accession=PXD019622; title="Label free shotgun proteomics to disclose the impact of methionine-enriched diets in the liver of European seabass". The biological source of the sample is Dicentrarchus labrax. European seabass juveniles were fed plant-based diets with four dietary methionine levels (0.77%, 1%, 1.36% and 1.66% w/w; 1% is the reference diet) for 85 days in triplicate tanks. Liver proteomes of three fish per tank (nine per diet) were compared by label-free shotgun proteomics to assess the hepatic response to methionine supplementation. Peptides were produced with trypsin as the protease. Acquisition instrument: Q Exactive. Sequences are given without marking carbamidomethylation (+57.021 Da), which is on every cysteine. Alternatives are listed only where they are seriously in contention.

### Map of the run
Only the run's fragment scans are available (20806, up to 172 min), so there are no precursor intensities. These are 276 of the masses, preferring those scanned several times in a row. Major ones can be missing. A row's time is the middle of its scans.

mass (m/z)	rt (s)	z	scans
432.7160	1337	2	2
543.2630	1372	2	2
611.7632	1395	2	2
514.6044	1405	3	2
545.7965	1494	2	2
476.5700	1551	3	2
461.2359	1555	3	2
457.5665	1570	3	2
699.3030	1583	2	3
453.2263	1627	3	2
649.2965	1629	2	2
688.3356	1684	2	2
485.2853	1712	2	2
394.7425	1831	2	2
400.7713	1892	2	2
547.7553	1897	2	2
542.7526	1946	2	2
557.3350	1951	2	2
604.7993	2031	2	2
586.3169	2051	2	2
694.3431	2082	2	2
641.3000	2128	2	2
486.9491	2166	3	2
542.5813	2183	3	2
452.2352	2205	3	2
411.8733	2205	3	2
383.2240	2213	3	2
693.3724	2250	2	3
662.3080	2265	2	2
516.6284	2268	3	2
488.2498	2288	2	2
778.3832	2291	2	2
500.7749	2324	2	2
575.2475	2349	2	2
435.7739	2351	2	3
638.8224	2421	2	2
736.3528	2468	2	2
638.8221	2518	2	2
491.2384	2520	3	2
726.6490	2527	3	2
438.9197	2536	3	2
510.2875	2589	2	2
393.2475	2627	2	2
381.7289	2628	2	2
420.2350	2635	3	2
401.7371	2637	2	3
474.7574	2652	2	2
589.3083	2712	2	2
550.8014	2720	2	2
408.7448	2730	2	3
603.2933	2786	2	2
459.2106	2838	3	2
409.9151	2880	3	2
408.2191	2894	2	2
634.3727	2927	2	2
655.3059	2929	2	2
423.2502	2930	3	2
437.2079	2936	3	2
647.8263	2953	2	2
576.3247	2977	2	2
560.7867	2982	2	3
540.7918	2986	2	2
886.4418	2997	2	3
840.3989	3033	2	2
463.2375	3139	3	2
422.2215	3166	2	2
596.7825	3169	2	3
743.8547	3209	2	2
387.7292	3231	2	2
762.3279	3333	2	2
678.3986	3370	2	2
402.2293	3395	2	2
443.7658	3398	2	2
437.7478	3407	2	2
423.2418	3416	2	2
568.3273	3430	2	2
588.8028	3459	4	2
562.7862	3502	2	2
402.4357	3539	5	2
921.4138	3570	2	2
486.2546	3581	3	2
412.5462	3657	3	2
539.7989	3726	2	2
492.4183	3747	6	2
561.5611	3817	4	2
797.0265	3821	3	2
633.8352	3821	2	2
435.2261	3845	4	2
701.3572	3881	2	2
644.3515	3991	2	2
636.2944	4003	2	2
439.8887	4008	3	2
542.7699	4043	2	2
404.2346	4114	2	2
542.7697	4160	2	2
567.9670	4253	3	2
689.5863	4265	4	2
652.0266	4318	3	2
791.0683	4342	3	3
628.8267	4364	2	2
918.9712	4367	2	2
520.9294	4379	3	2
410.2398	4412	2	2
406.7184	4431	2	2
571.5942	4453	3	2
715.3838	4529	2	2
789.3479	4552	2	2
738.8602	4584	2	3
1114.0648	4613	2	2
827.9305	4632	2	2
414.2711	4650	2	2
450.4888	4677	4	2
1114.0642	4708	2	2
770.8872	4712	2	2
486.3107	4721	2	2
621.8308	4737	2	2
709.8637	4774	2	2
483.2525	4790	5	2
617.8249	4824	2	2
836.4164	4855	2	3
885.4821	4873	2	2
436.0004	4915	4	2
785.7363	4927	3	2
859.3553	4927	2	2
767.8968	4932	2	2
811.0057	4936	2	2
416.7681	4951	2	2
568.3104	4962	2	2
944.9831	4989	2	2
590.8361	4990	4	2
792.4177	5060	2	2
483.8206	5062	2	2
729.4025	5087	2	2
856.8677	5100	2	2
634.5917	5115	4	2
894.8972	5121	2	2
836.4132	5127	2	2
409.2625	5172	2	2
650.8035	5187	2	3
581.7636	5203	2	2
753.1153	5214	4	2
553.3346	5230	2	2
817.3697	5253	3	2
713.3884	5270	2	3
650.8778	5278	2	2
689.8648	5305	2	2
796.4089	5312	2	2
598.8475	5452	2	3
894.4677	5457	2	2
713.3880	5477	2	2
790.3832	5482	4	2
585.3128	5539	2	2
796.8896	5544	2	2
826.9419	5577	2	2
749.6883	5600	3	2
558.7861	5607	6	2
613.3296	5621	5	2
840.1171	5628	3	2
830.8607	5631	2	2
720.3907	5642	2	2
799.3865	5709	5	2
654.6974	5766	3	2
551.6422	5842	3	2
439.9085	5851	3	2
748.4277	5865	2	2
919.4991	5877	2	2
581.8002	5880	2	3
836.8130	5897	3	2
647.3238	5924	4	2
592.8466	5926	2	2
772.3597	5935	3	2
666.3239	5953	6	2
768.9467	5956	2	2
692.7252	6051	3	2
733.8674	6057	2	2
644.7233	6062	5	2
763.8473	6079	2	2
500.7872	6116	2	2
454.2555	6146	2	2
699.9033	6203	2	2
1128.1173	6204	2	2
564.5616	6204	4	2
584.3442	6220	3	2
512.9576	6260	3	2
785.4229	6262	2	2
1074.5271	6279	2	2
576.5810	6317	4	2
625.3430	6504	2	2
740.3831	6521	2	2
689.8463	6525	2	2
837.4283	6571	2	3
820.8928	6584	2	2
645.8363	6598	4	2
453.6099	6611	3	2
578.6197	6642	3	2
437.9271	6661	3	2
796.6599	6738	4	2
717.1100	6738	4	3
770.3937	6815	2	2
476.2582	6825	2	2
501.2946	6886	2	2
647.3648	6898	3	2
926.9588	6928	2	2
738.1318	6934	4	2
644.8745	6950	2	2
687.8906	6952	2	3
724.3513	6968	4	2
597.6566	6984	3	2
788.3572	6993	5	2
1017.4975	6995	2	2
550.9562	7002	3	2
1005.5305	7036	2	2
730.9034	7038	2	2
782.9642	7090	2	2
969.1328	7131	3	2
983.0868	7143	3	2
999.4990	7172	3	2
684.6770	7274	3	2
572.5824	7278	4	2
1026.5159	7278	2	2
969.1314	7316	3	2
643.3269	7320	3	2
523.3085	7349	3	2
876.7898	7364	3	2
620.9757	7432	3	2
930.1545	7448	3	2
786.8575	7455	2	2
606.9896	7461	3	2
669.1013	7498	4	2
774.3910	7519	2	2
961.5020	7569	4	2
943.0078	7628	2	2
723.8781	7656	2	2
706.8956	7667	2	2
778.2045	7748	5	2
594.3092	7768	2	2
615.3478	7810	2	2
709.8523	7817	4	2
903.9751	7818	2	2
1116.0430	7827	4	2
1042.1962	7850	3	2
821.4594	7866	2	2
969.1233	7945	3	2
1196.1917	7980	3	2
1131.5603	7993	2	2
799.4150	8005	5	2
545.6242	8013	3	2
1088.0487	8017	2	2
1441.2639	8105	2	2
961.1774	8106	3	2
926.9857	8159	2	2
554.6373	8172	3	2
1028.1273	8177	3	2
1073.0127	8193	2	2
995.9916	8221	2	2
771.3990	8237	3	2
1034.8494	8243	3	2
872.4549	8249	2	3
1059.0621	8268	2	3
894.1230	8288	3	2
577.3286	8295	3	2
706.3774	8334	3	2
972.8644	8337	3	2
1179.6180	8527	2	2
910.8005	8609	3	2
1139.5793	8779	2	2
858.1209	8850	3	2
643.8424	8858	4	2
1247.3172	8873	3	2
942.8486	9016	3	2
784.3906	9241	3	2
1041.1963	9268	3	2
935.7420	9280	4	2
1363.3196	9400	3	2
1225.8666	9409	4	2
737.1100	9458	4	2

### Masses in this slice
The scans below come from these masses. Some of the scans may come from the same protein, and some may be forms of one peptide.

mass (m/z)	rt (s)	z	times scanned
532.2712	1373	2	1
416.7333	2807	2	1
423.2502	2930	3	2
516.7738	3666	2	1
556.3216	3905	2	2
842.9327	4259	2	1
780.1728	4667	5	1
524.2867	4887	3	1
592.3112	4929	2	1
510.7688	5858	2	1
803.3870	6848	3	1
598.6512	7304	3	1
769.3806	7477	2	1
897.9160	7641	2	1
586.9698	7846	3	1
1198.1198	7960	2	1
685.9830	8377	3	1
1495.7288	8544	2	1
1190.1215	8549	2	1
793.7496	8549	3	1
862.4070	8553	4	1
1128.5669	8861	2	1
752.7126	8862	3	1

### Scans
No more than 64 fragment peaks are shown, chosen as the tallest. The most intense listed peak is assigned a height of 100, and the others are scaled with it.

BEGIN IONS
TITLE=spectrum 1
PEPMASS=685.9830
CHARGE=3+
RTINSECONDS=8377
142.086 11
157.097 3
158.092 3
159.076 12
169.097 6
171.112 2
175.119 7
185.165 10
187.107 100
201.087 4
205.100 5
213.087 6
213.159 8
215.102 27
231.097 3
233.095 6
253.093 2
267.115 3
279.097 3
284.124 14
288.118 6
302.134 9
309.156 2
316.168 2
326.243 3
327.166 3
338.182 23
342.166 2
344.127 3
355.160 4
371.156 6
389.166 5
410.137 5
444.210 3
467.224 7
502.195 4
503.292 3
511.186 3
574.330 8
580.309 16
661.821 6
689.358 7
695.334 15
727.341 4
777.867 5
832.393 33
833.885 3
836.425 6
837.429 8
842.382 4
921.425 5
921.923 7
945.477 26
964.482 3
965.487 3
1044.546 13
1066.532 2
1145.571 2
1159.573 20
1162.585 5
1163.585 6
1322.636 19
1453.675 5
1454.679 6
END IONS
Explained peaks:
175.119  y1
338.182  y2
467.224  y3
580.309  y4
695.334  y5
832.393  y6
945.477  y7
1044.546  y8
1159.573  y9
1322.636  y10
661.821  y10++
1453.675  y11
727.341  y11++
777.867  y12++
842.382  y13++
921.425  y15++
215.102  b2
302.134  b3
158.092  y1-NH3
284.124  b3-H2O
355.160  b4-H2O
187.107  a2
159.076  int. SA
201.087  int. AE
205.100  int. TM-CO
213.087  int. ET-H2O
231.097  int. ET
233.095  int. TM
253.093  int. HD
279.097  int. YD
288.118  int. SAE
389.166  int. SAET
410.137  int. MYD
511.186  int. TMYD
921.923  y15++ iso1
1454.679  y11 iso1
Best match: DVSAETMYDVLHDIEYR (firm, 99%)
Source protein: START domain-containing protein 10 (stard10, A0A8P4GB44)
Likely interfering peptide: LVLAMMMTPTQFDASQLR (3+, m/z 685.01): b2 213.159, b3 326.243, y4 503.292, y5 574.330, y6 689.358, y7 836.425, y8 964.482, y10 1162.585

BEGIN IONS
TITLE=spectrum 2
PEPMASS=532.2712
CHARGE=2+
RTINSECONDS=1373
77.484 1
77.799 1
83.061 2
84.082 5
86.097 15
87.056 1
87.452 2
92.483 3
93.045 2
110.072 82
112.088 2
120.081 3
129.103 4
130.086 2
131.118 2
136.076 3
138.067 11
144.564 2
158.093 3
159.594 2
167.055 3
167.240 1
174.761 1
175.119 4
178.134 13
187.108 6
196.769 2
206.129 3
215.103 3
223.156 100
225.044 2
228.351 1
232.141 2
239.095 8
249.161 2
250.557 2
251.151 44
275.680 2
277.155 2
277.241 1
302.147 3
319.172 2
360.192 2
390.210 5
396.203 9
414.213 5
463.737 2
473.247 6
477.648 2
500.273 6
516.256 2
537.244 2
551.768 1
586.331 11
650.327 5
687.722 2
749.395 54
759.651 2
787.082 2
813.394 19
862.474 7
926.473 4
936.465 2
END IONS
Explained peaks:
175.119  y1
232.141  y2
319.172  y3
390.210  y4
537.244  y5
650.327  y6
813.394  y7
926.473  y8
463.737  y8++
251.151  b2
414.213  b3
158.093  y1-NH3
302.147  y3-NH3
473.247  y5-CH4SO
586.331  y6-CH4SO
749.395  y7-CH4SO
862.474  y8-CH4SO
396.203  b3-H2O
223.156  a2
500.273  p-CH4SO++
249.161  int. IY-CO
277.155  int. IY
86.097  Imm-L/I
110.072  Imm-H
112.088  Imm-R-NH3
136.076  Imm-Y
Best match: HIYLM[+15.9949]ASGR (firm, 99%)
Source protein: Aspartate aminotransferase (got1, A0A8C4F7F1)

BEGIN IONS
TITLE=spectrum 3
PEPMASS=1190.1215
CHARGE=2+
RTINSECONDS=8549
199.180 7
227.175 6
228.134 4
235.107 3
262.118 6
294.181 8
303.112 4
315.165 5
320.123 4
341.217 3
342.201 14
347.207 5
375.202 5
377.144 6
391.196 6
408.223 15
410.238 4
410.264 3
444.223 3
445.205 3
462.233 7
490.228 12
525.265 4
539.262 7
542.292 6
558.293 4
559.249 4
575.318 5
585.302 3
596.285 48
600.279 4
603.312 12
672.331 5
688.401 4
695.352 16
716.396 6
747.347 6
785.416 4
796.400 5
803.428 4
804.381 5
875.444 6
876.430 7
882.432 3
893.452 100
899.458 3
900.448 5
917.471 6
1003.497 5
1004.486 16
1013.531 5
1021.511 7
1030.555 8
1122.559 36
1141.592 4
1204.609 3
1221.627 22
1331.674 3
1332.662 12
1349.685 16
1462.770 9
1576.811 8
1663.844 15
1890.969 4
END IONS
Explained peaks:
294.181  y2
408.223  y3
539.262  y4
596.285  y5
695.352  y6
796.400  y7
893.452  y8
1021.511  y9
1122.559  y10
1221.627  y11
1349.685  y12
1462.770  y13
1576.811  y14
1663.844  y15
1890.969  y18
227.175  b2
342.201  b3
603.312  b6
716.396  b7
803.428  b8
917.471  b9
1030.555  b10
391.196  y3-NH3
875.444  y8-H2O
876.430  y8-NH3
1003.497  y9-H2O
1004.486  y9-NH3
1204.609  y11-NH3
1331.674  y12-H2O
1332.662  y12-NH3
585.302  b6-H2O
785.416  b8-H2O
899.458  b9-H2O
900.448  b9-NH3
1013.531  b10-NH3
1141.592  b11-NH3
199.180  a2
575.318  a6
688.401  a7
228.134  int. NL
262.118  int. NF
303.112  int. GMN
315.165  int. LSN
320.123  int. DFG
341.217  int. LQV
375.202  int. FGGL
377.144  int. DFGG
600.279  int. PTVGMN
Best match: LLDFGGLSNLQVTQPTVGMNFK (firm, 99%)
Source protein: Small ribosomal subunit protein eS17 (zgc:114188, A0A8P4KQ87)

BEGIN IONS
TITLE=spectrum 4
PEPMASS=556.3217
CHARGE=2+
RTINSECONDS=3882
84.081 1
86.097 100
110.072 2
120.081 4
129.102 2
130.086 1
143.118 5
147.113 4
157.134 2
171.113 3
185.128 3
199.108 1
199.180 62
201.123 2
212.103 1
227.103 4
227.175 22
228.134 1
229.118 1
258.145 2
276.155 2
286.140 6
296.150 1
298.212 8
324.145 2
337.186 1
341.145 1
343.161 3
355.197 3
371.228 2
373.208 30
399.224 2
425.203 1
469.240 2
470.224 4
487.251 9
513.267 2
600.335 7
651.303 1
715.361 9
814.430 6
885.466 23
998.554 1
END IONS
Explained peaks:
147.113  y1
276.155  y2
373.208  y3
487.251  y4
600.335  y5
715.361  y6
814.430  y7
885.466  y8
998.554  y9
227.175  b2
298.212  b3
129.102  y1-H2O
130.086  y1-NH3
258.145  y2-H2O
355.197  y3-H2O
469.240  y4-H2O
470.224  y4-NH3
199.180  a2
143.118  int. AV-CO
157.134  int. IA-CO
171.113  int. AV
185.128  int. IA
199.108  int. PE-CO
201.123  int. DI-CO
212.103  int. NP
227.103  int. PE
228.134  int. IN
229.118  int. DI
286.140  int. AVD
341.145  int. NPE
343.161  int. DIN
399.224  int. IAVD
84.081  Imm-K-NH3
86.097  Imm-L/I
Best match: IIAVDINPEK (firm, 99%)
Source protein: Enoyl reductase (ER) domain-containing protein (A0A8P4G658)

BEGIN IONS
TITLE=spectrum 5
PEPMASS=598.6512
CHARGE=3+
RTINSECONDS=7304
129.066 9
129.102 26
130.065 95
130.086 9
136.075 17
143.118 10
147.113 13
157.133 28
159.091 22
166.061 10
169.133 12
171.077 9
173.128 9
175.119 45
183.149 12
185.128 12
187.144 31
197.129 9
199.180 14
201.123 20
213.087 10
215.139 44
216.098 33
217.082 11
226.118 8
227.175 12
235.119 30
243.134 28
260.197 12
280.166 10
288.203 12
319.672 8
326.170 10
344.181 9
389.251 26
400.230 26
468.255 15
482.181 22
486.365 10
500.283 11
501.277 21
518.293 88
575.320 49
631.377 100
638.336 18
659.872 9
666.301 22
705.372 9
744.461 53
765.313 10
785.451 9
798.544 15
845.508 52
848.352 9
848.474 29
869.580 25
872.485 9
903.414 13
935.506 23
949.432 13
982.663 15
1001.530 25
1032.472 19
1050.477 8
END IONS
Explained peaks:
175.119  y1
288.203  y2
389.251  y3
518.293  y4
631.377  y5
744.461  y6
845.508  y7
185.128  b2
666.301  b6
949.432  b8
1050.477  b9
500.283  y4-H2O
1032.472  b9-H2O
157.133  a2
326.170  int. LET-H2O
344.181  int. LET
482.181  int. PHCS
765.313  int. PHCSPW
159.091  Imm-W
Best match: ALPHCSPWTLLETLR (firm, 99%)
Source protein: adenosine deaminase (ada2a, A0A8P4G042)

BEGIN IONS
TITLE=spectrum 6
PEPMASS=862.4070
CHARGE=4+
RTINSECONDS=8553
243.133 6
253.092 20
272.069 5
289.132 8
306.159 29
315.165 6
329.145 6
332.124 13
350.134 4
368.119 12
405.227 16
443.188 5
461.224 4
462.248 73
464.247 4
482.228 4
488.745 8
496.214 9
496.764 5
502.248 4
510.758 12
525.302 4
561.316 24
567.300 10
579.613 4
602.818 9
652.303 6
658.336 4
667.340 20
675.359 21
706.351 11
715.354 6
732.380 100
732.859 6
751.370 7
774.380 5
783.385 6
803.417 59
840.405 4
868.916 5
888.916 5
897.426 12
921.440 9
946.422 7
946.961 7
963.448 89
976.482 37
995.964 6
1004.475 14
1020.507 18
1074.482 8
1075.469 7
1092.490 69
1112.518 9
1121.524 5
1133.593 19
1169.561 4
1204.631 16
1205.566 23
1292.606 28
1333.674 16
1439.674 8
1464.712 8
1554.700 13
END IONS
Explained peaks:
306.159  y2
405.227  y3
462.248  y4
561.316  y5
675.359  y6
732.380  y7
803.417  y8
963.448  y9
482.228  y9++
1092.490  y10
1205.566  y11
1292.606  y12
1439.674  y13
1554.700  y14
253.092  b2
368.119  b3
496.214  b4
706.351  b6
921.440  b8
461.224  b8++
1020.507  b9
510.758  b9++
1133.593  b10
567.300  b10++
1204.631  b11
602.818  b11++
1333.674  b12
667.340  b12++
1464.712  b13
732.859  b13++
783.385  b14++
840.405  b15++
868.916  b16++
579.613  b16+++
897.426  b17++
946.961  b18++
1004.475  b19++
1121.524  b21++
289.132  y2-NH3
658.336  y6-NH3
715.354  y7-NH3
946.422  y9-NH3
1074.482  y10-H2O
1075.469  y10-NH3
502.248  b9-NH3++
774.380  b14-H2O++
888.916  b17-NH3++
995.964  b19-NH3++
1112.518  b21-H2O++
1169.561  b22-NH3++
243.133  int. LE
315.165  int. SQV
329.145  int. GGVD
332.124  int. DFS-H2O
350.134  int. DFS
525.302  int. PISQV
Best match: DHDKPISQVLAEMTNGGVDFSLECAGNVGVMR (firm, 99%)
Source protein: Enoyl reductase (ER) domain-containing protein (A0A8P4G658)

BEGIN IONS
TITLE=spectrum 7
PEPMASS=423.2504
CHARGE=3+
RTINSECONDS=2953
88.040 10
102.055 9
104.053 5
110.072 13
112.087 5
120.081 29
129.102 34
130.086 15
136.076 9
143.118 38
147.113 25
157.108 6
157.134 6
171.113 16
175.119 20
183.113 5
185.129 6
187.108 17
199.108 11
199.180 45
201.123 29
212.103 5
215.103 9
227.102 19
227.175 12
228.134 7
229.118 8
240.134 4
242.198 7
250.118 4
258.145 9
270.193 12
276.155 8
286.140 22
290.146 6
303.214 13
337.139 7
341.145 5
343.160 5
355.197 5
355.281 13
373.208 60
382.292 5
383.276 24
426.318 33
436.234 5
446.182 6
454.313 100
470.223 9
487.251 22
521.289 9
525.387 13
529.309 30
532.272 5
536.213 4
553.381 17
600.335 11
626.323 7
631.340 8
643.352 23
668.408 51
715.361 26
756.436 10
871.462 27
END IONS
Relative to scan 4, this peptide measures about 156.10 Da heavier. Shared peaks include scan 4's y1, y2, y3, y4, y5 and y6. Shifted by that mass: scan 4's b2 to 383.276 (b3 here), b3 to 454.313 (b4 here).
Explained peaks:
147.113  y1
276.155  y2
373.208  y3
187.108  y3++
487.251  y4
600.335  y5
715.361  y6
270.193  b2
383.276  b3
454.313  b4
553.381  b5
668.408  b6
129.102  y1-H2O
130.086  y1-NH3
258.145  y2-H2O
355.197  y3-H2O
470.223  y4-NH3
242.198  a2
355.281  a3
426.318  a4
525.387  a5
143.118  int. AV-CO
157.134  int. IA-CO
171.113  int. AV
185.129  int. IA
199.108  int. PE-CO
199.180  int. II-CO
201.123  int. DI-CO
212.103  int. NP
215.103  int. VD
227.102  int. PE
227.175  int. II
228.134  int. IN
229.118  int. DI
286.140  int. AVD
341.145  int. NPE
343.160  int. DIN
88.040  Imm-D
102.055  Imm-E
112.087  Imm-R-NH3
Best match: RIIAVDINPEK (firm, 99%)
Source protein: Enoyl reductase (ER) domain-containing protein (A0A8P4G658)

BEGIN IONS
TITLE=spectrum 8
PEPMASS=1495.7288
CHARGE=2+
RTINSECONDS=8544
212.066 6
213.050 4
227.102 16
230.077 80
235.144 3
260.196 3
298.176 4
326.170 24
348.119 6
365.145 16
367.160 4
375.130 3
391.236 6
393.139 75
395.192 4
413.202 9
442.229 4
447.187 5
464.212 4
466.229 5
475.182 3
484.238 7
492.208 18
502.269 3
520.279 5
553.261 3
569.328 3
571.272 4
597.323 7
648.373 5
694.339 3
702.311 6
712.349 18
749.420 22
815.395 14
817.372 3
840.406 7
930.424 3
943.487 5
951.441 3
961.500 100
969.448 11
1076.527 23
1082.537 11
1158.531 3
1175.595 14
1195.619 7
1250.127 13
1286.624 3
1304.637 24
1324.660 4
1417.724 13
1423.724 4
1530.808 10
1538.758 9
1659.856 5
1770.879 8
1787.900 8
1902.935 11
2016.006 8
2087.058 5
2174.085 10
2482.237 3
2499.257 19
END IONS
Explained peaks:
260.196  y2
391.236  y3
520.279  y4
648.373  y5
749.420  y6
961.500  y8
1076.527  y9
1175.595  y10
1304.637  y11
1417.724  y12
1530.808  y13
1659.856  y14
1787.900  y15
1902.935  y16
2016.006  y17
2087.058  y18
2174.085  y19
2499.257  y22
1250.127  y22++
230.077  b2
393.139  b3
492.208  b4
817.372  b7
502.269  y4-H2O
943.487  y8-H2O
1286.624  y11-H2O
1770.879  y15-NH3
2482.237  y22-NH3
212.066  b2-H2O
213.050  b2-NH3
375.130  b3-H2O
475.182  b4-NH3
365.145  a3
464.212  a4
227.102  int. PE
326.170  int. VPE
413.202  int. PEVS
442.229  int. PDTK
484.238  int. PEVSA
571.272  int. PDTKE
597.323  int. PEVSAL
702.311  int. PDTKEM
Best match: DNYVPEVSALDQELIEVDPDTKEMLK (firm, 99%)
Source protein: Small ribosomal subunit protein eS17 (zgc:114188, A0A8P4KQ87)

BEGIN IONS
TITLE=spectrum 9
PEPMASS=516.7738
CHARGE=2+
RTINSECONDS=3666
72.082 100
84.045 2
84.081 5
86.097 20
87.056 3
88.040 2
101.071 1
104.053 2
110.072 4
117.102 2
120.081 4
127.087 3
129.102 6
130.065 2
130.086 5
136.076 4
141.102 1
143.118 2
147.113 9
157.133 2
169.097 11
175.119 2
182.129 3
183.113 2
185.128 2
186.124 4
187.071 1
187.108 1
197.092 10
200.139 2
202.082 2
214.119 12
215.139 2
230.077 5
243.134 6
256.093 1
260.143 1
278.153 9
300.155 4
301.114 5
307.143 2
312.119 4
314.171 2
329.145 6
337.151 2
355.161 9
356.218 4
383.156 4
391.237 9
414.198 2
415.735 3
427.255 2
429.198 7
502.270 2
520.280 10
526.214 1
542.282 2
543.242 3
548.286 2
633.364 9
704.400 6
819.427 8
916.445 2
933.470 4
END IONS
Explained peaks:
147.113  y1
278.153  y2
391.237  y3
520.280  y4
633.364  y5
704.400  y6
819.427  y7
933.470  y8
214.119  b2
329.145  b3
129.102  y1-H2O
130.086  y1-NH3
260.143  y2-H2O
502.270  y4-H2O
916.445  y8-NH3
197.092  b2-NH3
312.119  b3-NH3
383.156  b4-NH3
186.124  a2
157.133  int. AI-CO
185.128  int. AI
187.071  int. DA
202.082  int. ND-CO
215.139  int. IE-CO
230.077  int. ND
243.134  int. IE
300.155  int. DAI
301.114  int. NDA
314.171  int. AIE
356.218  int. IEL
414.198  int. NDAI
427.255  int. AIEL
429.198  int. DAIE
72.082  Imm-V
84.045  Imm-E-H2O
84.081  Imm-K-NH3
86.097  Imm-L/I
87.056  Imm-N
88.040  Imm-D
104.053  Imm-M
Best match: VNDAIELMK (firm, 99%)
Source protein: Enoyl reductase (ER) domain-containing protein (A0A8P4G658)

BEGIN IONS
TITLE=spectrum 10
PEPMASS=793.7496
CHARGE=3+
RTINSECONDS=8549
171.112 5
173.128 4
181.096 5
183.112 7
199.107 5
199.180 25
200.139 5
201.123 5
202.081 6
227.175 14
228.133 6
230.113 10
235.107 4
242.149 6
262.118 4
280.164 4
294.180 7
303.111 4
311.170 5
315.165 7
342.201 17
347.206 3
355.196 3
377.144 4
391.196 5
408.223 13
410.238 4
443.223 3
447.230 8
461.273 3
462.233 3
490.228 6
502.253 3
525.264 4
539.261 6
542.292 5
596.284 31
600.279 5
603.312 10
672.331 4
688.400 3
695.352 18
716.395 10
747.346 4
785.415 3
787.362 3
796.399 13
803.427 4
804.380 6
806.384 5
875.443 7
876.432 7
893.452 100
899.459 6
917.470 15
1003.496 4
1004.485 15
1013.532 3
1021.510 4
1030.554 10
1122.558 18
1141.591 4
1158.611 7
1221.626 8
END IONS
The same neutral mass as scan 3, at another charge and at about the same time. Shared peaks include that scan's y4, y5, y6, y7, y8, y9, y10 and y11.
Explained peaks:
294.180  y2
408.223  y3
539.261  y4
596.284  y5
695.352  y6
796.399  y7
893.452  y8
447.230  y8++
1021.510  y9
1122.558  y10
1221.626  y11
227.175  b2
342.201  b3
603.312  b6
716.395  b7
803.427  b8
917.470  b9
1030.554  b10
1158.611  b11
391.196  y3-NH3
875.443  y8-H2O
876.432  y8-NH3
1003.496  y9-H2O
1004.485  y9-NH3
502.253  y9-H2O++
785.415  b8-H2O
899.459  b9-H2O
1013.532  b10-NH3
1141.591  b11-NH3
199.180  a2
688.400  a7
171.112  int. GL
173.128  int. LS-CO
181.096  int. PT-H2O
183.112  int. LS-H2O
199.107  int. PT
200.139  int. NL-CO
201.123  int. LS
202.081  int. SN
228.133  int. NL
230.113  int. TQ
242.149  int. LQ
262.118  int. NF
303.111  int. GMN
315.165  int. LSN
355.196  int. PTVG
377.144  int. DFGG
443.223  int. SNLQ
600.279  int. PTVGMN
Best match: LLDFGGLSNLQVTQPTVGMNFK (firm, 99%)
Source protein: Small ribosomal subunit protein eS17 (zgc:114188, A0A8P4KQ87)

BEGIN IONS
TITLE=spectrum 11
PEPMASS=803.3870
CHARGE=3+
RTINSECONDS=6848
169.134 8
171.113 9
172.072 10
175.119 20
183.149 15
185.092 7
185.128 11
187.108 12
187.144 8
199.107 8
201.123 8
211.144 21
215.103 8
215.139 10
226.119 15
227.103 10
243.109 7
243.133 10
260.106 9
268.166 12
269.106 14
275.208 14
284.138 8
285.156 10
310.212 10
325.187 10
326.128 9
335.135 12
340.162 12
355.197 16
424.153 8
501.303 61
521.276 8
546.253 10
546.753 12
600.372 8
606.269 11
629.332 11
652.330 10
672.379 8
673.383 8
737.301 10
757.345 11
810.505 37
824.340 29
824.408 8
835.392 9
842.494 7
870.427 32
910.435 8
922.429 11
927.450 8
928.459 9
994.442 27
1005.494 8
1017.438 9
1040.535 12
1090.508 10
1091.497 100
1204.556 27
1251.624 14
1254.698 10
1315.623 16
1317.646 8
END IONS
Explained peaks:
606.269  y5
737.301  y6
824.340  y7
994.442  y9
1091.497  y10
546.253  y10++
928.459  y17++
269.106  b2
326.128  b3
757.345  b7
870.427  b8
1090.508  b10
1204.556  b11
1317.646  b12
268.166  int. LPG
285.156  int. GIN
325.187  int. NLP
335.135  int. YGN
355.197  int. PGLS
546.753  y10++ iso1
Best match: MHGINGFLYGNLPGLSMCQGNK (good, 90%)
Source protein: Hephaestin (cp, A0A8C4EHH6)

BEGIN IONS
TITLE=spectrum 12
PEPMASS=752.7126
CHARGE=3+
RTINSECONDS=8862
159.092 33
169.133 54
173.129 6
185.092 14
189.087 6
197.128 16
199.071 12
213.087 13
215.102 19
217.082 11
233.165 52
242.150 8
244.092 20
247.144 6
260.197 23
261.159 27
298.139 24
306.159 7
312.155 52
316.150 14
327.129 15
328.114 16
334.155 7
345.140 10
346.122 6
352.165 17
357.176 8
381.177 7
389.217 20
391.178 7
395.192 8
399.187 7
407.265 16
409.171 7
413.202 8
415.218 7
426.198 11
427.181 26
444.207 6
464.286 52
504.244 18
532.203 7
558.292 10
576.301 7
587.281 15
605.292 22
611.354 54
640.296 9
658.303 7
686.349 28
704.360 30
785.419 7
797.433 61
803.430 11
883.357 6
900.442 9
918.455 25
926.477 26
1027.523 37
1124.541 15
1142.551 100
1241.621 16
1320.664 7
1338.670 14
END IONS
Explained peaks:
260.197  y2
407.265  y3
464.286  y4
611.354  y5
797.433  y6
926.477  y7
1027.523  y8
1142.551  y9
1241.621  y10
1338.670  y11
261.159  b2
389.217  b3
504.244  b4
605.292  b5
704.360  b6
803.430  b7
918.455  b8
1124.541  y9-H2O
1320.664  y11-H2O
587.281  b5-H2O
686.349  b6-H2O
785.419  b7-H2O
900.442  b8-H2O
233.165  a2
169.133  int. PV-CO
185.092  int. DP-CO
189.087  int. DT-CO
197.128  int. PV
199.071  int. DT-H2O
213.087  int. DP
215.102  int. VD
217.082  int. DT
242.150  int. LQ
244.092  int. QD
298.139  int. DTV-H2O
306.159  int. WF-CO
312.155  int. VDP
316.150  int. DTV
327.129  int. QDT-H2O
328.114  int. DTE-H2O
334.155  int. WF
345.140  int. QDT
346.122  int. DTE
352.165  int. FGF
357.176  int. LQD
391.178  int. WFG
413.202  int. PVDT
415.218  int. DTVV
427.181  int. DPVD
444.207  int. QDTV
532.203  int. DTEW
159.092  Imm-W
Best match: FLQDTVVDPVDTEWFGFLK (firm, 99%)
Source protein: Palmitoyl-protein thioesterase 1 (ppt1, A0A8P4GG57)

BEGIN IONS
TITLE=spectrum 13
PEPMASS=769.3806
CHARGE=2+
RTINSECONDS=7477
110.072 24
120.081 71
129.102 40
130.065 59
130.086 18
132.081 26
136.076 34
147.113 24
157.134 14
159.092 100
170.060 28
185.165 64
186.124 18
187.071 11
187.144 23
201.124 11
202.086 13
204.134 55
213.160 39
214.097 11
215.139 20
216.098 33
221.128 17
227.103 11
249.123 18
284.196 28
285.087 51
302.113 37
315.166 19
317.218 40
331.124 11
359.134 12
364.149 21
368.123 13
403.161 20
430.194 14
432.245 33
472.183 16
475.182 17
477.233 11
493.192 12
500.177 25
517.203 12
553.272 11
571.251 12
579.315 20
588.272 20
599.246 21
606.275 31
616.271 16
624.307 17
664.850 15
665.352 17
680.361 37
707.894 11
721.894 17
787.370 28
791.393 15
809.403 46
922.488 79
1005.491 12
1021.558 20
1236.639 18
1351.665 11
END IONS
Explained peaks:
147.113  y1
204.134  y2
317.218  y3
432.245  y4
579.315  y5
680.361  y6
809.403  y7
922.488  y8
1021.558  y9
1236.639  y11
1351.665  y12
302.113  b2
403.161  b3
517.203  b4
616.271  b5
129.102  y1-H2O
130.086  y1-NH3
186.124  y2-H2O
791.393  y7-H2O
500.177  b4-NH3
599.246  b5-NH3
185.165  int. VI-CO
213.160  int. VI
216.098  int. TN
221.128  int. TF-CO
249.123  int. TF
315.166  int. TNV
331.124  int. DTN
364.149  int. TFD
430.194  int. DTNV
477.233  int. TFDI
493.192  int. ETFD
120.081  Imm-F
159.092  Imm-W
Best match: WDTNVIETFDIGK (firm, 99%)
Source protein: START domain-containing protein 10 (stard10, A0A8P4GB44)

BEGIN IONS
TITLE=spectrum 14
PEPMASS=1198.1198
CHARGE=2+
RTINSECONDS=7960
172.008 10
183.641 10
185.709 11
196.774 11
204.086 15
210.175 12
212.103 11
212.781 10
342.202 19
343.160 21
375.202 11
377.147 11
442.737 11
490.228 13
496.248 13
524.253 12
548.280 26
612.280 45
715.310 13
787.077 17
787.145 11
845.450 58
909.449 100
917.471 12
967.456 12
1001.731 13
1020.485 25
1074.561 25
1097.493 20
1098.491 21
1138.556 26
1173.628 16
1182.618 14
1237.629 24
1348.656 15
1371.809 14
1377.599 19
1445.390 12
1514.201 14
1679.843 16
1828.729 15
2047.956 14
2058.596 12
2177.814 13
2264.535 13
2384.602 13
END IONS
Relative to scan 3, the neutral mass is about 16.00 Da heavier. Shared peaks include that scan's b3 and b9. Shifted by that mass: scan 3's y5 to 612.280, y8 to 909.449, y10 to 1138.556, y11 to 1237.629, y15 to 1679.843.
Explained peaks:
612.280  y5
909.449  y8
1138.556  y10
1237.629  y11
1679.843  y15
342.202  b3
917.471  b9
548.280  y5-CH4SO
845.450  y8-CH4SO
1020.485  y9-NH3
1074.561  y10-CH4SO
1173.628  y11-CH4SO
1348.656  y12-NH3
375.202  int. FGGL
377.147  int. DFGG
Best match: LLDFGGLSNLQVTQPTVGM[+15.9949]NFK (good, 90%)
Source protein: Small ribosomal subunit protein eS17 (zgc:114188, A0A8P4KQ87)

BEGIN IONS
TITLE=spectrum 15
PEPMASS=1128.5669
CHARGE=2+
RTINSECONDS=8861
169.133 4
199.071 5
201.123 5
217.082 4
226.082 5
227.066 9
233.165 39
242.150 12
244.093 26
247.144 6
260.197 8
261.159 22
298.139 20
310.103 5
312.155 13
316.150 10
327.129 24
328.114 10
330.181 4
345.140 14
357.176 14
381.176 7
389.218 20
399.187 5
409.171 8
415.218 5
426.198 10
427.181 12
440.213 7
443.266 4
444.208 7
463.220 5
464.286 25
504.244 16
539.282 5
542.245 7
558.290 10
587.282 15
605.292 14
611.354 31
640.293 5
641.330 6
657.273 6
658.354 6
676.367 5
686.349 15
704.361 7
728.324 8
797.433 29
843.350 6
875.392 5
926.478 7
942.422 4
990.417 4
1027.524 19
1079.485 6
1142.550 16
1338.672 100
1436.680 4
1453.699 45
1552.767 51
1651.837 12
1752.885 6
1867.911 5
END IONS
The same neutral mass as scan 12, at another charge and at about the same time. The peaks in common include that scan's y2, y4, y5, y6, y7, y8, y9 and y11.
Explained peaks:
260.197  y2
464.286  y4
611.354  y5
797.433  y6
926.478  y7
1027.524  y8
1142.550  y9
1338.672  y11
1453.699  y12
1552.767  y13
1651.837  y14
1752.885  y15
1867.911  y16
261.159  b2
389.218  b3
504.244  b4
605.292  b5
704.361  b6
1436.680  y12-NH3
587.282  b5-H2O
686.349  b6-H2O
233.165  a2
676.367  a6
199.071  int. DT-H2O
201.123  int. TV
217.082  int. DT
242.150  int. LQ
244.093  int. QD
298.139  int. DTV-H2O
312.155  int. VDP
316.150  int. DTV
327.129  int. QDT-H2O
345.140  int. QDT
357.176  int. LQD
415.218  int. DTVV
427.181  int. DPVD
444.208  int. QDTV
542.245  int. PVDTE
728.324  int. PVDTEW
Best match: FLQDTVVDPVDTEWFGFLK (firm, 99%)
Source protein: Palmitoyl-protein thioesterase 1 (ppt1, A0A8P4GG57)

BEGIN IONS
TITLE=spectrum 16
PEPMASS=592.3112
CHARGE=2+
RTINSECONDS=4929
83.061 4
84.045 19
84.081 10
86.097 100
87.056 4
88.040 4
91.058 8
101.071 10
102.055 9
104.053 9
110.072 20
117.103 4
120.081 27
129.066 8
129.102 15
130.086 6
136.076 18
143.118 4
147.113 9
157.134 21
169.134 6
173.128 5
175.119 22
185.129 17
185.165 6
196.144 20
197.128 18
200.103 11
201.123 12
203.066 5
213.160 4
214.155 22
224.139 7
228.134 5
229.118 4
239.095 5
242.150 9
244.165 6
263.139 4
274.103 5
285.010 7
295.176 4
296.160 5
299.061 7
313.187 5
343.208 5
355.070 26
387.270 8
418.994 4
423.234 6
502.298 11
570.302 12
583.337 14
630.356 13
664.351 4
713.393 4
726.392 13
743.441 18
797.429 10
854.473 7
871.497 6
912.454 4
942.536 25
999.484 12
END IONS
Explained peaks:
175.119  y1
423.234  y3
570.302  y4
726.392  y6
797.429  y7
912.454  y8
999.484  y9
185.129  b2
157.134  a2
244.165  a3
228.134  int. AGV
274.103  int. ASD
86.097  Imm-L/I
88.040  Imm-D
120.081  Imm-F
Best match: LASDAGVFFTR (firm, 99%)
Source protein: Endophilin-B2 (LOC127370358, A0A8C4FGM9)
Likely interfering peptide: QIAQLQDLVR (2+, m/z 592.34): b2 242.150, b3 313.187, y3 387.270, y4 502.298, y5 630.356, y6 743.441, y7 871.497, y8 942.536

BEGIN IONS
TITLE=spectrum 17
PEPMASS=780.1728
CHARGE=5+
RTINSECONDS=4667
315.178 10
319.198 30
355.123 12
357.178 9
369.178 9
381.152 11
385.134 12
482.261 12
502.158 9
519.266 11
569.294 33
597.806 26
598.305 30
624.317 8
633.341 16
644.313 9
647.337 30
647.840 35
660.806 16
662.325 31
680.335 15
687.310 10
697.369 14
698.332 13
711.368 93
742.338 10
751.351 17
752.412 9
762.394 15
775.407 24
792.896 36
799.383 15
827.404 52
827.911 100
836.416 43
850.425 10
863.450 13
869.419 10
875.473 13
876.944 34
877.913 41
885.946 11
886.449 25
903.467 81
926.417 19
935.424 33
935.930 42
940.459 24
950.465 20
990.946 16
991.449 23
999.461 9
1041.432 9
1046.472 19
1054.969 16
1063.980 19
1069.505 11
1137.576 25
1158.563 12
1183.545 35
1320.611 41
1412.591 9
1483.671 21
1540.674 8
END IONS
Explained peaks:
319.198  y3
482.261  y4
569.294  y5
698.332  y6
940.459  y8
1069.505  y9
1183.545  y10
1320.611  y11
660.806  y11++
1483.671  y12
742.338  y12++
877.913  y15++
935.424  y16++
999.461  y17++
1063.980  y18++
315.178  b3
662.325  b6
775.407  b7
903.467  b8
1137.576  b10
597.806  b11++
647.337  b12++
711.368  b13++
792.896  b14++
836.416  b15++
885.946  b16++
950.465  b17++
926.417  y16-H2O++
990.946  y17-NH3++
1054.969  y18-H2O++
644.313  b6-H2O
886.449  b8-NH3
827.404  b15-H2O++
827.911  b15-NH3++
876.944  b16-H2O++
875.473  a8
357.178  int. VEQ
381.152  int. HNE
519.266  int. PHGVQ
598.305  b11++ iso1
647.840  b12++ iso1
935.930  y16++ iso1
991.449  y17-NH3++ iso1
Best match: ASRPYSIQPHGVQYSVEQDGTLYHNELEESYTAK (firm, 99%)
Source protein: Hephaestin (cp, A0A8C4EHH6)

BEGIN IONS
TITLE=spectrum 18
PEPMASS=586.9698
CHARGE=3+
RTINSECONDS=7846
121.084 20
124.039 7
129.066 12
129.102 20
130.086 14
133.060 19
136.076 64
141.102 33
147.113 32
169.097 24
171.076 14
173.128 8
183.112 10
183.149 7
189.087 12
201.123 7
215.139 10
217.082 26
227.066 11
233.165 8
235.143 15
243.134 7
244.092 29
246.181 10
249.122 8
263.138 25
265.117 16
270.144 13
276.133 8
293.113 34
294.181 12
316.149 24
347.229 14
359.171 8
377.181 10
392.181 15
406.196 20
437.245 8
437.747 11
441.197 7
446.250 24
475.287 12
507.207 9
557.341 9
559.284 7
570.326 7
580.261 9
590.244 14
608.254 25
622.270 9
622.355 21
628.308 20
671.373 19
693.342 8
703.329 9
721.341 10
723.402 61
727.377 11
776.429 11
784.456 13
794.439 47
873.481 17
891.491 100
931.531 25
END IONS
Explained peaks:
147.113  y1
246.181  y2
347.229  y3
475.287  y4
622.355  y5
723.402  y6
794.439  y7
891.491  y8
446.250  y8++
217.082  b2
316.149  b3
608.254  b5
721.341  b6
129.102  y1-H2O
130.086  y1-NH3
776.429  y7-H2O
873.481  y8-H2O
437.245  y8-H2O++
590.244  b5-H2O
703.329  b6-H2O
189.087  a2
580.261  a5
693.342  a6
141.102  int. PA-CO
169.097  int. PA
173.128  int. TV-CO
183.112  int. TV-H2O
201.123  int. TV
215.139  int. EL-CO
235.143  int. VY-CO
243.134  int. EL
249.122  int. TF
263.138  int. VY
265.117  int. YE-CO
270.144  int. PAT
276.133  int. FQ
293.113  int. YE
359.171  int. TFQ-H2O
377.181  int. TFQ
392.181  int. VYE
406.196  int. YEL
507.207  int. DVYE
136.076  Imm-Y
Best match: TDVYELFPATFQTVK (firm, 99%)
Source protein: Hephaestin (cp, A0A8C4EHH6)

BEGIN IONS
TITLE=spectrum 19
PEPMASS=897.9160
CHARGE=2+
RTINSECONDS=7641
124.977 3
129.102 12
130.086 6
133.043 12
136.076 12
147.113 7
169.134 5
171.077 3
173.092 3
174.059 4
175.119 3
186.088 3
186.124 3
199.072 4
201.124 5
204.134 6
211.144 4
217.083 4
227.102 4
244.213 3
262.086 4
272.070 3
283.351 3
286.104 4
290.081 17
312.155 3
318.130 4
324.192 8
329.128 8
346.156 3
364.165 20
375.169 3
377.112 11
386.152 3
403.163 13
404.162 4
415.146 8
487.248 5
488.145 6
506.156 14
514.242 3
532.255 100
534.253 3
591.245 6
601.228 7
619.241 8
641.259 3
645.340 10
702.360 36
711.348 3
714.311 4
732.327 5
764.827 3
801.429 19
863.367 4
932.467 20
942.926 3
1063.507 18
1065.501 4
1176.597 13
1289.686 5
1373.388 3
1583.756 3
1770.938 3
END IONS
Explained peaks:
147.113  y1
204.134  y2
364.165  y3
532.255  y5
645.340  y6
702.360  y7
801.429  y8
932.467  y9
1063.507  y10
1176.597  y11
1289.686  y12
217.083  b2
377.112  b3
506.156  b4
619.241  b5
732.327  b6
863.367  b7
129.102  y1-H2O
130.086  y1-NH3
186.124  y2-H2O
346.156  y3-H2O
199.072  b2-H2O
488.145  b4-H2O
601.228  b5-H2O
714.311  b6-H2O
591.245  a5
211.144  int. LP
262.086  int. EC-CO
272.070  int. EC-H2O
290.081  int. EC
329.128  int. PAC
386.152  int. PACG
403.163  int. CEI
133.043  Imm-C(cam)
Best match: SECEILMMVGLPACGK (firm, 99%)
Source protein: Heterogeneous nuclear ribonucleoprotein U-like 1 (hnrnpul1, A0A8P4KHD6)

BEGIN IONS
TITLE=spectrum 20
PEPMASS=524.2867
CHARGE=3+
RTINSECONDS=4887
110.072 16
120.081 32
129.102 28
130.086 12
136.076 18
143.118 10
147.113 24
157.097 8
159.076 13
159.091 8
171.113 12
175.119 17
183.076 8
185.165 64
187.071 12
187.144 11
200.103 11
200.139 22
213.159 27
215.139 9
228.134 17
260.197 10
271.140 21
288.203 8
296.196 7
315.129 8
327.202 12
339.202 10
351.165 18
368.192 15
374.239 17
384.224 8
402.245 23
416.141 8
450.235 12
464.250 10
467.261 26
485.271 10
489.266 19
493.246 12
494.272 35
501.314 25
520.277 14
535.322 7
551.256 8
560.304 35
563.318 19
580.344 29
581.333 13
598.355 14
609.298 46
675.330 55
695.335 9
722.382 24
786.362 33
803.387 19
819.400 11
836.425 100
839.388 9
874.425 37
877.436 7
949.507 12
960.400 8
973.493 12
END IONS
Explained peaks:
147.113  y1
260.197  y2
374.239  y3
489.266  y4
560.304  y5
675.330  y6
803.387  y7
874.425  y8
973.493  y9
157.097  b2
271.140  b3
384.224  b4
485.271  b5
598.355  b6
130.086  y1-NH3
786.362  y7-NH3
467.261  b5-H2O
580.344  b6-H2O
581.333  b6-NH3
129.102  a2
315.129  int. AQD
416.141  int. DADN
Best match: VGNLTIVAQDADNLK (firm, 99%)
Source protein: Aspartate aminotransferase (got1, A0A8C4F7F1)
Likely interfering peptide: VLNIDFATR (2+, m/z 524.79): y1 175.119, b2 213.159, b3 327.202, y4 494.272, y5 609.298, y6 722.382, y7 836.425, y8 949.507

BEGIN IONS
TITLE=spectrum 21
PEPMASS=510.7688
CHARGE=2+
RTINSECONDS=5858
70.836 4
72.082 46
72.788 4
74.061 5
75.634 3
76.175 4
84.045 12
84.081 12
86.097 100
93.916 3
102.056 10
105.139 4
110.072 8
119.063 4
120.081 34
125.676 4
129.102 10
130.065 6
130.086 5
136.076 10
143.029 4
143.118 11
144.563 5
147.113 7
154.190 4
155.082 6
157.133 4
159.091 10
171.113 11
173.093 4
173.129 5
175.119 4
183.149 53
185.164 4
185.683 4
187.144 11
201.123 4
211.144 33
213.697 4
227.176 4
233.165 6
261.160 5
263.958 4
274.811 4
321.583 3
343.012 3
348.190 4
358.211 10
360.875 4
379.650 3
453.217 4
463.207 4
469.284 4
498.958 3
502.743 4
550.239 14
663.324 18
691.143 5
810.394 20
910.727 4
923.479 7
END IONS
Explained peaks:
175.119  y1
463.207  y3
550.239  y4
663.324  y5
810.394  y6
923.479  y7
211.144  b2
358.211  b3
183.149  a2
173.129  int. IS-CO
201.123  int. IS
233.165  int. LF-CO
261.160  int. LF
348.190  int. FIS
84.045  Imm-Q-NH3
86.097  Imm-L/I
120.081  Imm-F
Best match: PLFISQCR (firm, 99%)
Source protein: Enoyl reductase (ER) domain-containing protein (A0A8P4G658)

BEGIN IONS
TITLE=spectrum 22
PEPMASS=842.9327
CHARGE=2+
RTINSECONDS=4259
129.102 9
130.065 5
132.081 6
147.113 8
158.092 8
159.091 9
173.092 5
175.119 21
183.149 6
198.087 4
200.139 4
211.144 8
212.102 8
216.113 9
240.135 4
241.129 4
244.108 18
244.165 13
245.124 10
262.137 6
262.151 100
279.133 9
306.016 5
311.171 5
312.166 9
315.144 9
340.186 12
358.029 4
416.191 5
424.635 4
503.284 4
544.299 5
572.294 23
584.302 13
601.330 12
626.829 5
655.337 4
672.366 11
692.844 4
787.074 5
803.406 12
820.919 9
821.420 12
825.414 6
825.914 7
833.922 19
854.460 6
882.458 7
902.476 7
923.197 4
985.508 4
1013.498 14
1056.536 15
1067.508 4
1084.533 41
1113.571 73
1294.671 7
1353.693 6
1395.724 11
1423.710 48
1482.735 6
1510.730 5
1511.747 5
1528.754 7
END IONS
Explained peaks:
175.119  y1
262.151  y2
601.330  y5
672.366  y6
803.406  y7
902.476  y8
1113.571  y10
244.108  b2
315.144  b3
416.191  b4
572.294  b5
882.458  b8
1013.498  b9
1084.533  b10
1294.671  b12
1423.710  b13
158.092  y1-NH3
245.124  y2-NH3
584.302  y5-NH3
655.337  y6-NH3
626.829  y11-NH3++
1353.693  y12-NH3
1067.508  b10-NH3
216.113  a2
544.299  a5
854.460  a8
985.508  a9
1056.536  a10
1395.724  a13
833.922  p-H2O++
173.092  int. AT
183.149  int. PL-CO
211.144  int. PL
212.102  int. PN
311.171  int. PNV
340.186  int. PLE
159.091  Imm-W
Best match: GWATRPNVMAPLESR (firm, 99%)
Source protein: Enoyl reductase (ER) domain-containing protein (A0A8P4G658)

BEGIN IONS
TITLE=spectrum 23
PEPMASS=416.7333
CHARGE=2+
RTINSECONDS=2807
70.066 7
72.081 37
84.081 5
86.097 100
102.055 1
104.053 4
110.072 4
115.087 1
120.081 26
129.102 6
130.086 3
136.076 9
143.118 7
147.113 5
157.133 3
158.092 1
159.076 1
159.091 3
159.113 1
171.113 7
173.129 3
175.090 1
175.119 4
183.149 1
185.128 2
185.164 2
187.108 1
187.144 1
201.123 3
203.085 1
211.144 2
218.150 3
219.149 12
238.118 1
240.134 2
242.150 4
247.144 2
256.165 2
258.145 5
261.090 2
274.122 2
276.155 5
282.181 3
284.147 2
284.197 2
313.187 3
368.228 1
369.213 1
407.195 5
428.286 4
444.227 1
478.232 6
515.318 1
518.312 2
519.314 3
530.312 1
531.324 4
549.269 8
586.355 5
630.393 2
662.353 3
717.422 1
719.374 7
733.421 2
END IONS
Explained peaks:
147.113  y1
276.155  y2
407.195  y3
478.232  y4
549.269  y5
662.353  y6
719.374  y7
171.113  b2
284.197  b3
129.102  y1-H2O
130.086  y1-NH3
258.145  y2-H2O
143.118  a2
157.133  int. LA-CO
175.090  int. AM-CO
185.128  int. LA
203.085  int. AM
242.150  int. GLA
256.165  int. LAA
261.090  int. ME
274.122  int. AAM
313.187  int. GLAA
84.081  Imm-K-NH3
86.097  Imm-L/I
102.055  Imm-E
104.053  Imm-M
Best match: LGLAAMEK (firm, 99%)
Source protein: Palmitoyl-protein thioesterase 1 (ppt1, A0A8P4GG57)
Likely interfering peptide: VFASPLAK (2+, m/z 416.75): y2 218.150, b2 247.144, y4 428.286, y5 515.318, y6 586.355, y7 733.421

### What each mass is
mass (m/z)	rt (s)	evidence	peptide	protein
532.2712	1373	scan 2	HIYLM[+15.9949]ASGR	got1
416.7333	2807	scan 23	LGLAAMEK	ppt1
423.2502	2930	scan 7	RIIAVDINPEK	Enoyl reductase (ER) domain-containing protein (A0A8P4G658)
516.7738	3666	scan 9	VNDAIELMK	Enoyl reductase (ER) domain-containing protein (A0A8P4G658)
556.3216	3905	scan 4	IIAVDINPEK	Enoyl reductase (ER) domain-containing protein (A0A8P4G658)
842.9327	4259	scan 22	GWATRPNVMAPLESR	Enoyl reductase (ER) domain-containing protein (A0A8P4G658)
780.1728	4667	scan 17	ASRPYSIQPHGVQYSVEQDGTLYHNELEESYTAK	Hephaestin (A0A8C4EHH6)
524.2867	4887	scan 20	VGNLTIVAQDADNLK	got1
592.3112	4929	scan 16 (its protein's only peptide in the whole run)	LASDAGVFFTR	Endophilin-B2 (A0A8C4FGM9) (rests on one peptide)
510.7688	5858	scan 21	PLFISQCR	Enoyl reductase (ER) domain-containing protein (A0A8P4G658)
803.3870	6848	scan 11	MHGINGFLYGNLPGLSMCQGNK	Hephaestin (A0A8C4EHH6)
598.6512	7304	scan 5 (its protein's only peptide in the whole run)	ALPHCSPWTLLETLR	ada2a (rests on one peptide)
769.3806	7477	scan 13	WDTNVIETFDIGK	stard10
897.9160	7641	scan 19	SECEILMMVGLPACGK	hnrnpul1
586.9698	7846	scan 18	TDVYELFPATFQTVK	Hephaestin (A0A8C4EHH6)
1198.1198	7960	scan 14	LLDFGGLSNLQVTQPTVGM[+15.9949]NFK	Small ribosomal subunit protein eS17 (A0A8P4KQ87)
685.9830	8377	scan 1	DVSAETMYDVLHDIEYR	stard10
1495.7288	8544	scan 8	DNYVPEVSALDQELIEVDPDTKEMLK	Small ribosomal subunit protein eS17 (A0A8P4KQ87)
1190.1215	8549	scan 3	LLDFGGLSNLQVTQPTVGMNFK	Small ribosomal subunit protein eS17 (A0A8P4KQ87)
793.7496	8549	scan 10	LLDFGGLSNLQVTQPTVGMNFK	Small ribosomal subunit protein eS17 (A0A8P4KQ87)
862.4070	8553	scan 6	DHDKPISQVLAEMTNGGVDFSLECAGNVGVMR	Enoyl reductase (ER) domain-containing protein (A0A8P4G658)
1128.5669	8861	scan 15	FLQDTVVDPVDTEWFGFLK	ppt1
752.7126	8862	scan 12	FLQDTVVDPVDTEWFGFLK	ppt1

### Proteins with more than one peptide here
- Scans 1 and 13: 2 peptides of START domain-containing protein 10 (stard10, A0A8P4GB44). These scans cover residues 60-76 and 79-91 of its 262 residues.
- Scans 2 and 20: 2 peptides of Aspartate aminotransferase (got1, A0A8C4F7F1). These scans cover residues 271-285 and 382-390 of its 416 residues.
- Scans 3, 8, 10 and 14: 2 peptides of Small ribosomal subunit protein eS17 (zgc:114188, A0A8P4KQ87). These scans cover residues 82-129 of its 134 residues.
- Scans 4, 6, 7, 9, 21 and 22: 6 peptides of Enoyl reductase (ER) domain-containing protein (A0A8P4G658). These scans cover residues 126-133, 149-163, 252-262, 279-310 and 388-396 of its 410 residues.
- Scans 11, 17 and 18: 3 peptides of Hephaestin (cp, A0A8C4EHH6). These scans cover residues 261-282, 467-500 and 1024-1038 of its 1082 residues.
- Scans 12, 15 and 23: 2 peptides of Palmitoyl-protein thioesterase 1 (ppt1, A0A8P4GG57). These scans cover residues 241-259 and 280-287 of its 317 residues.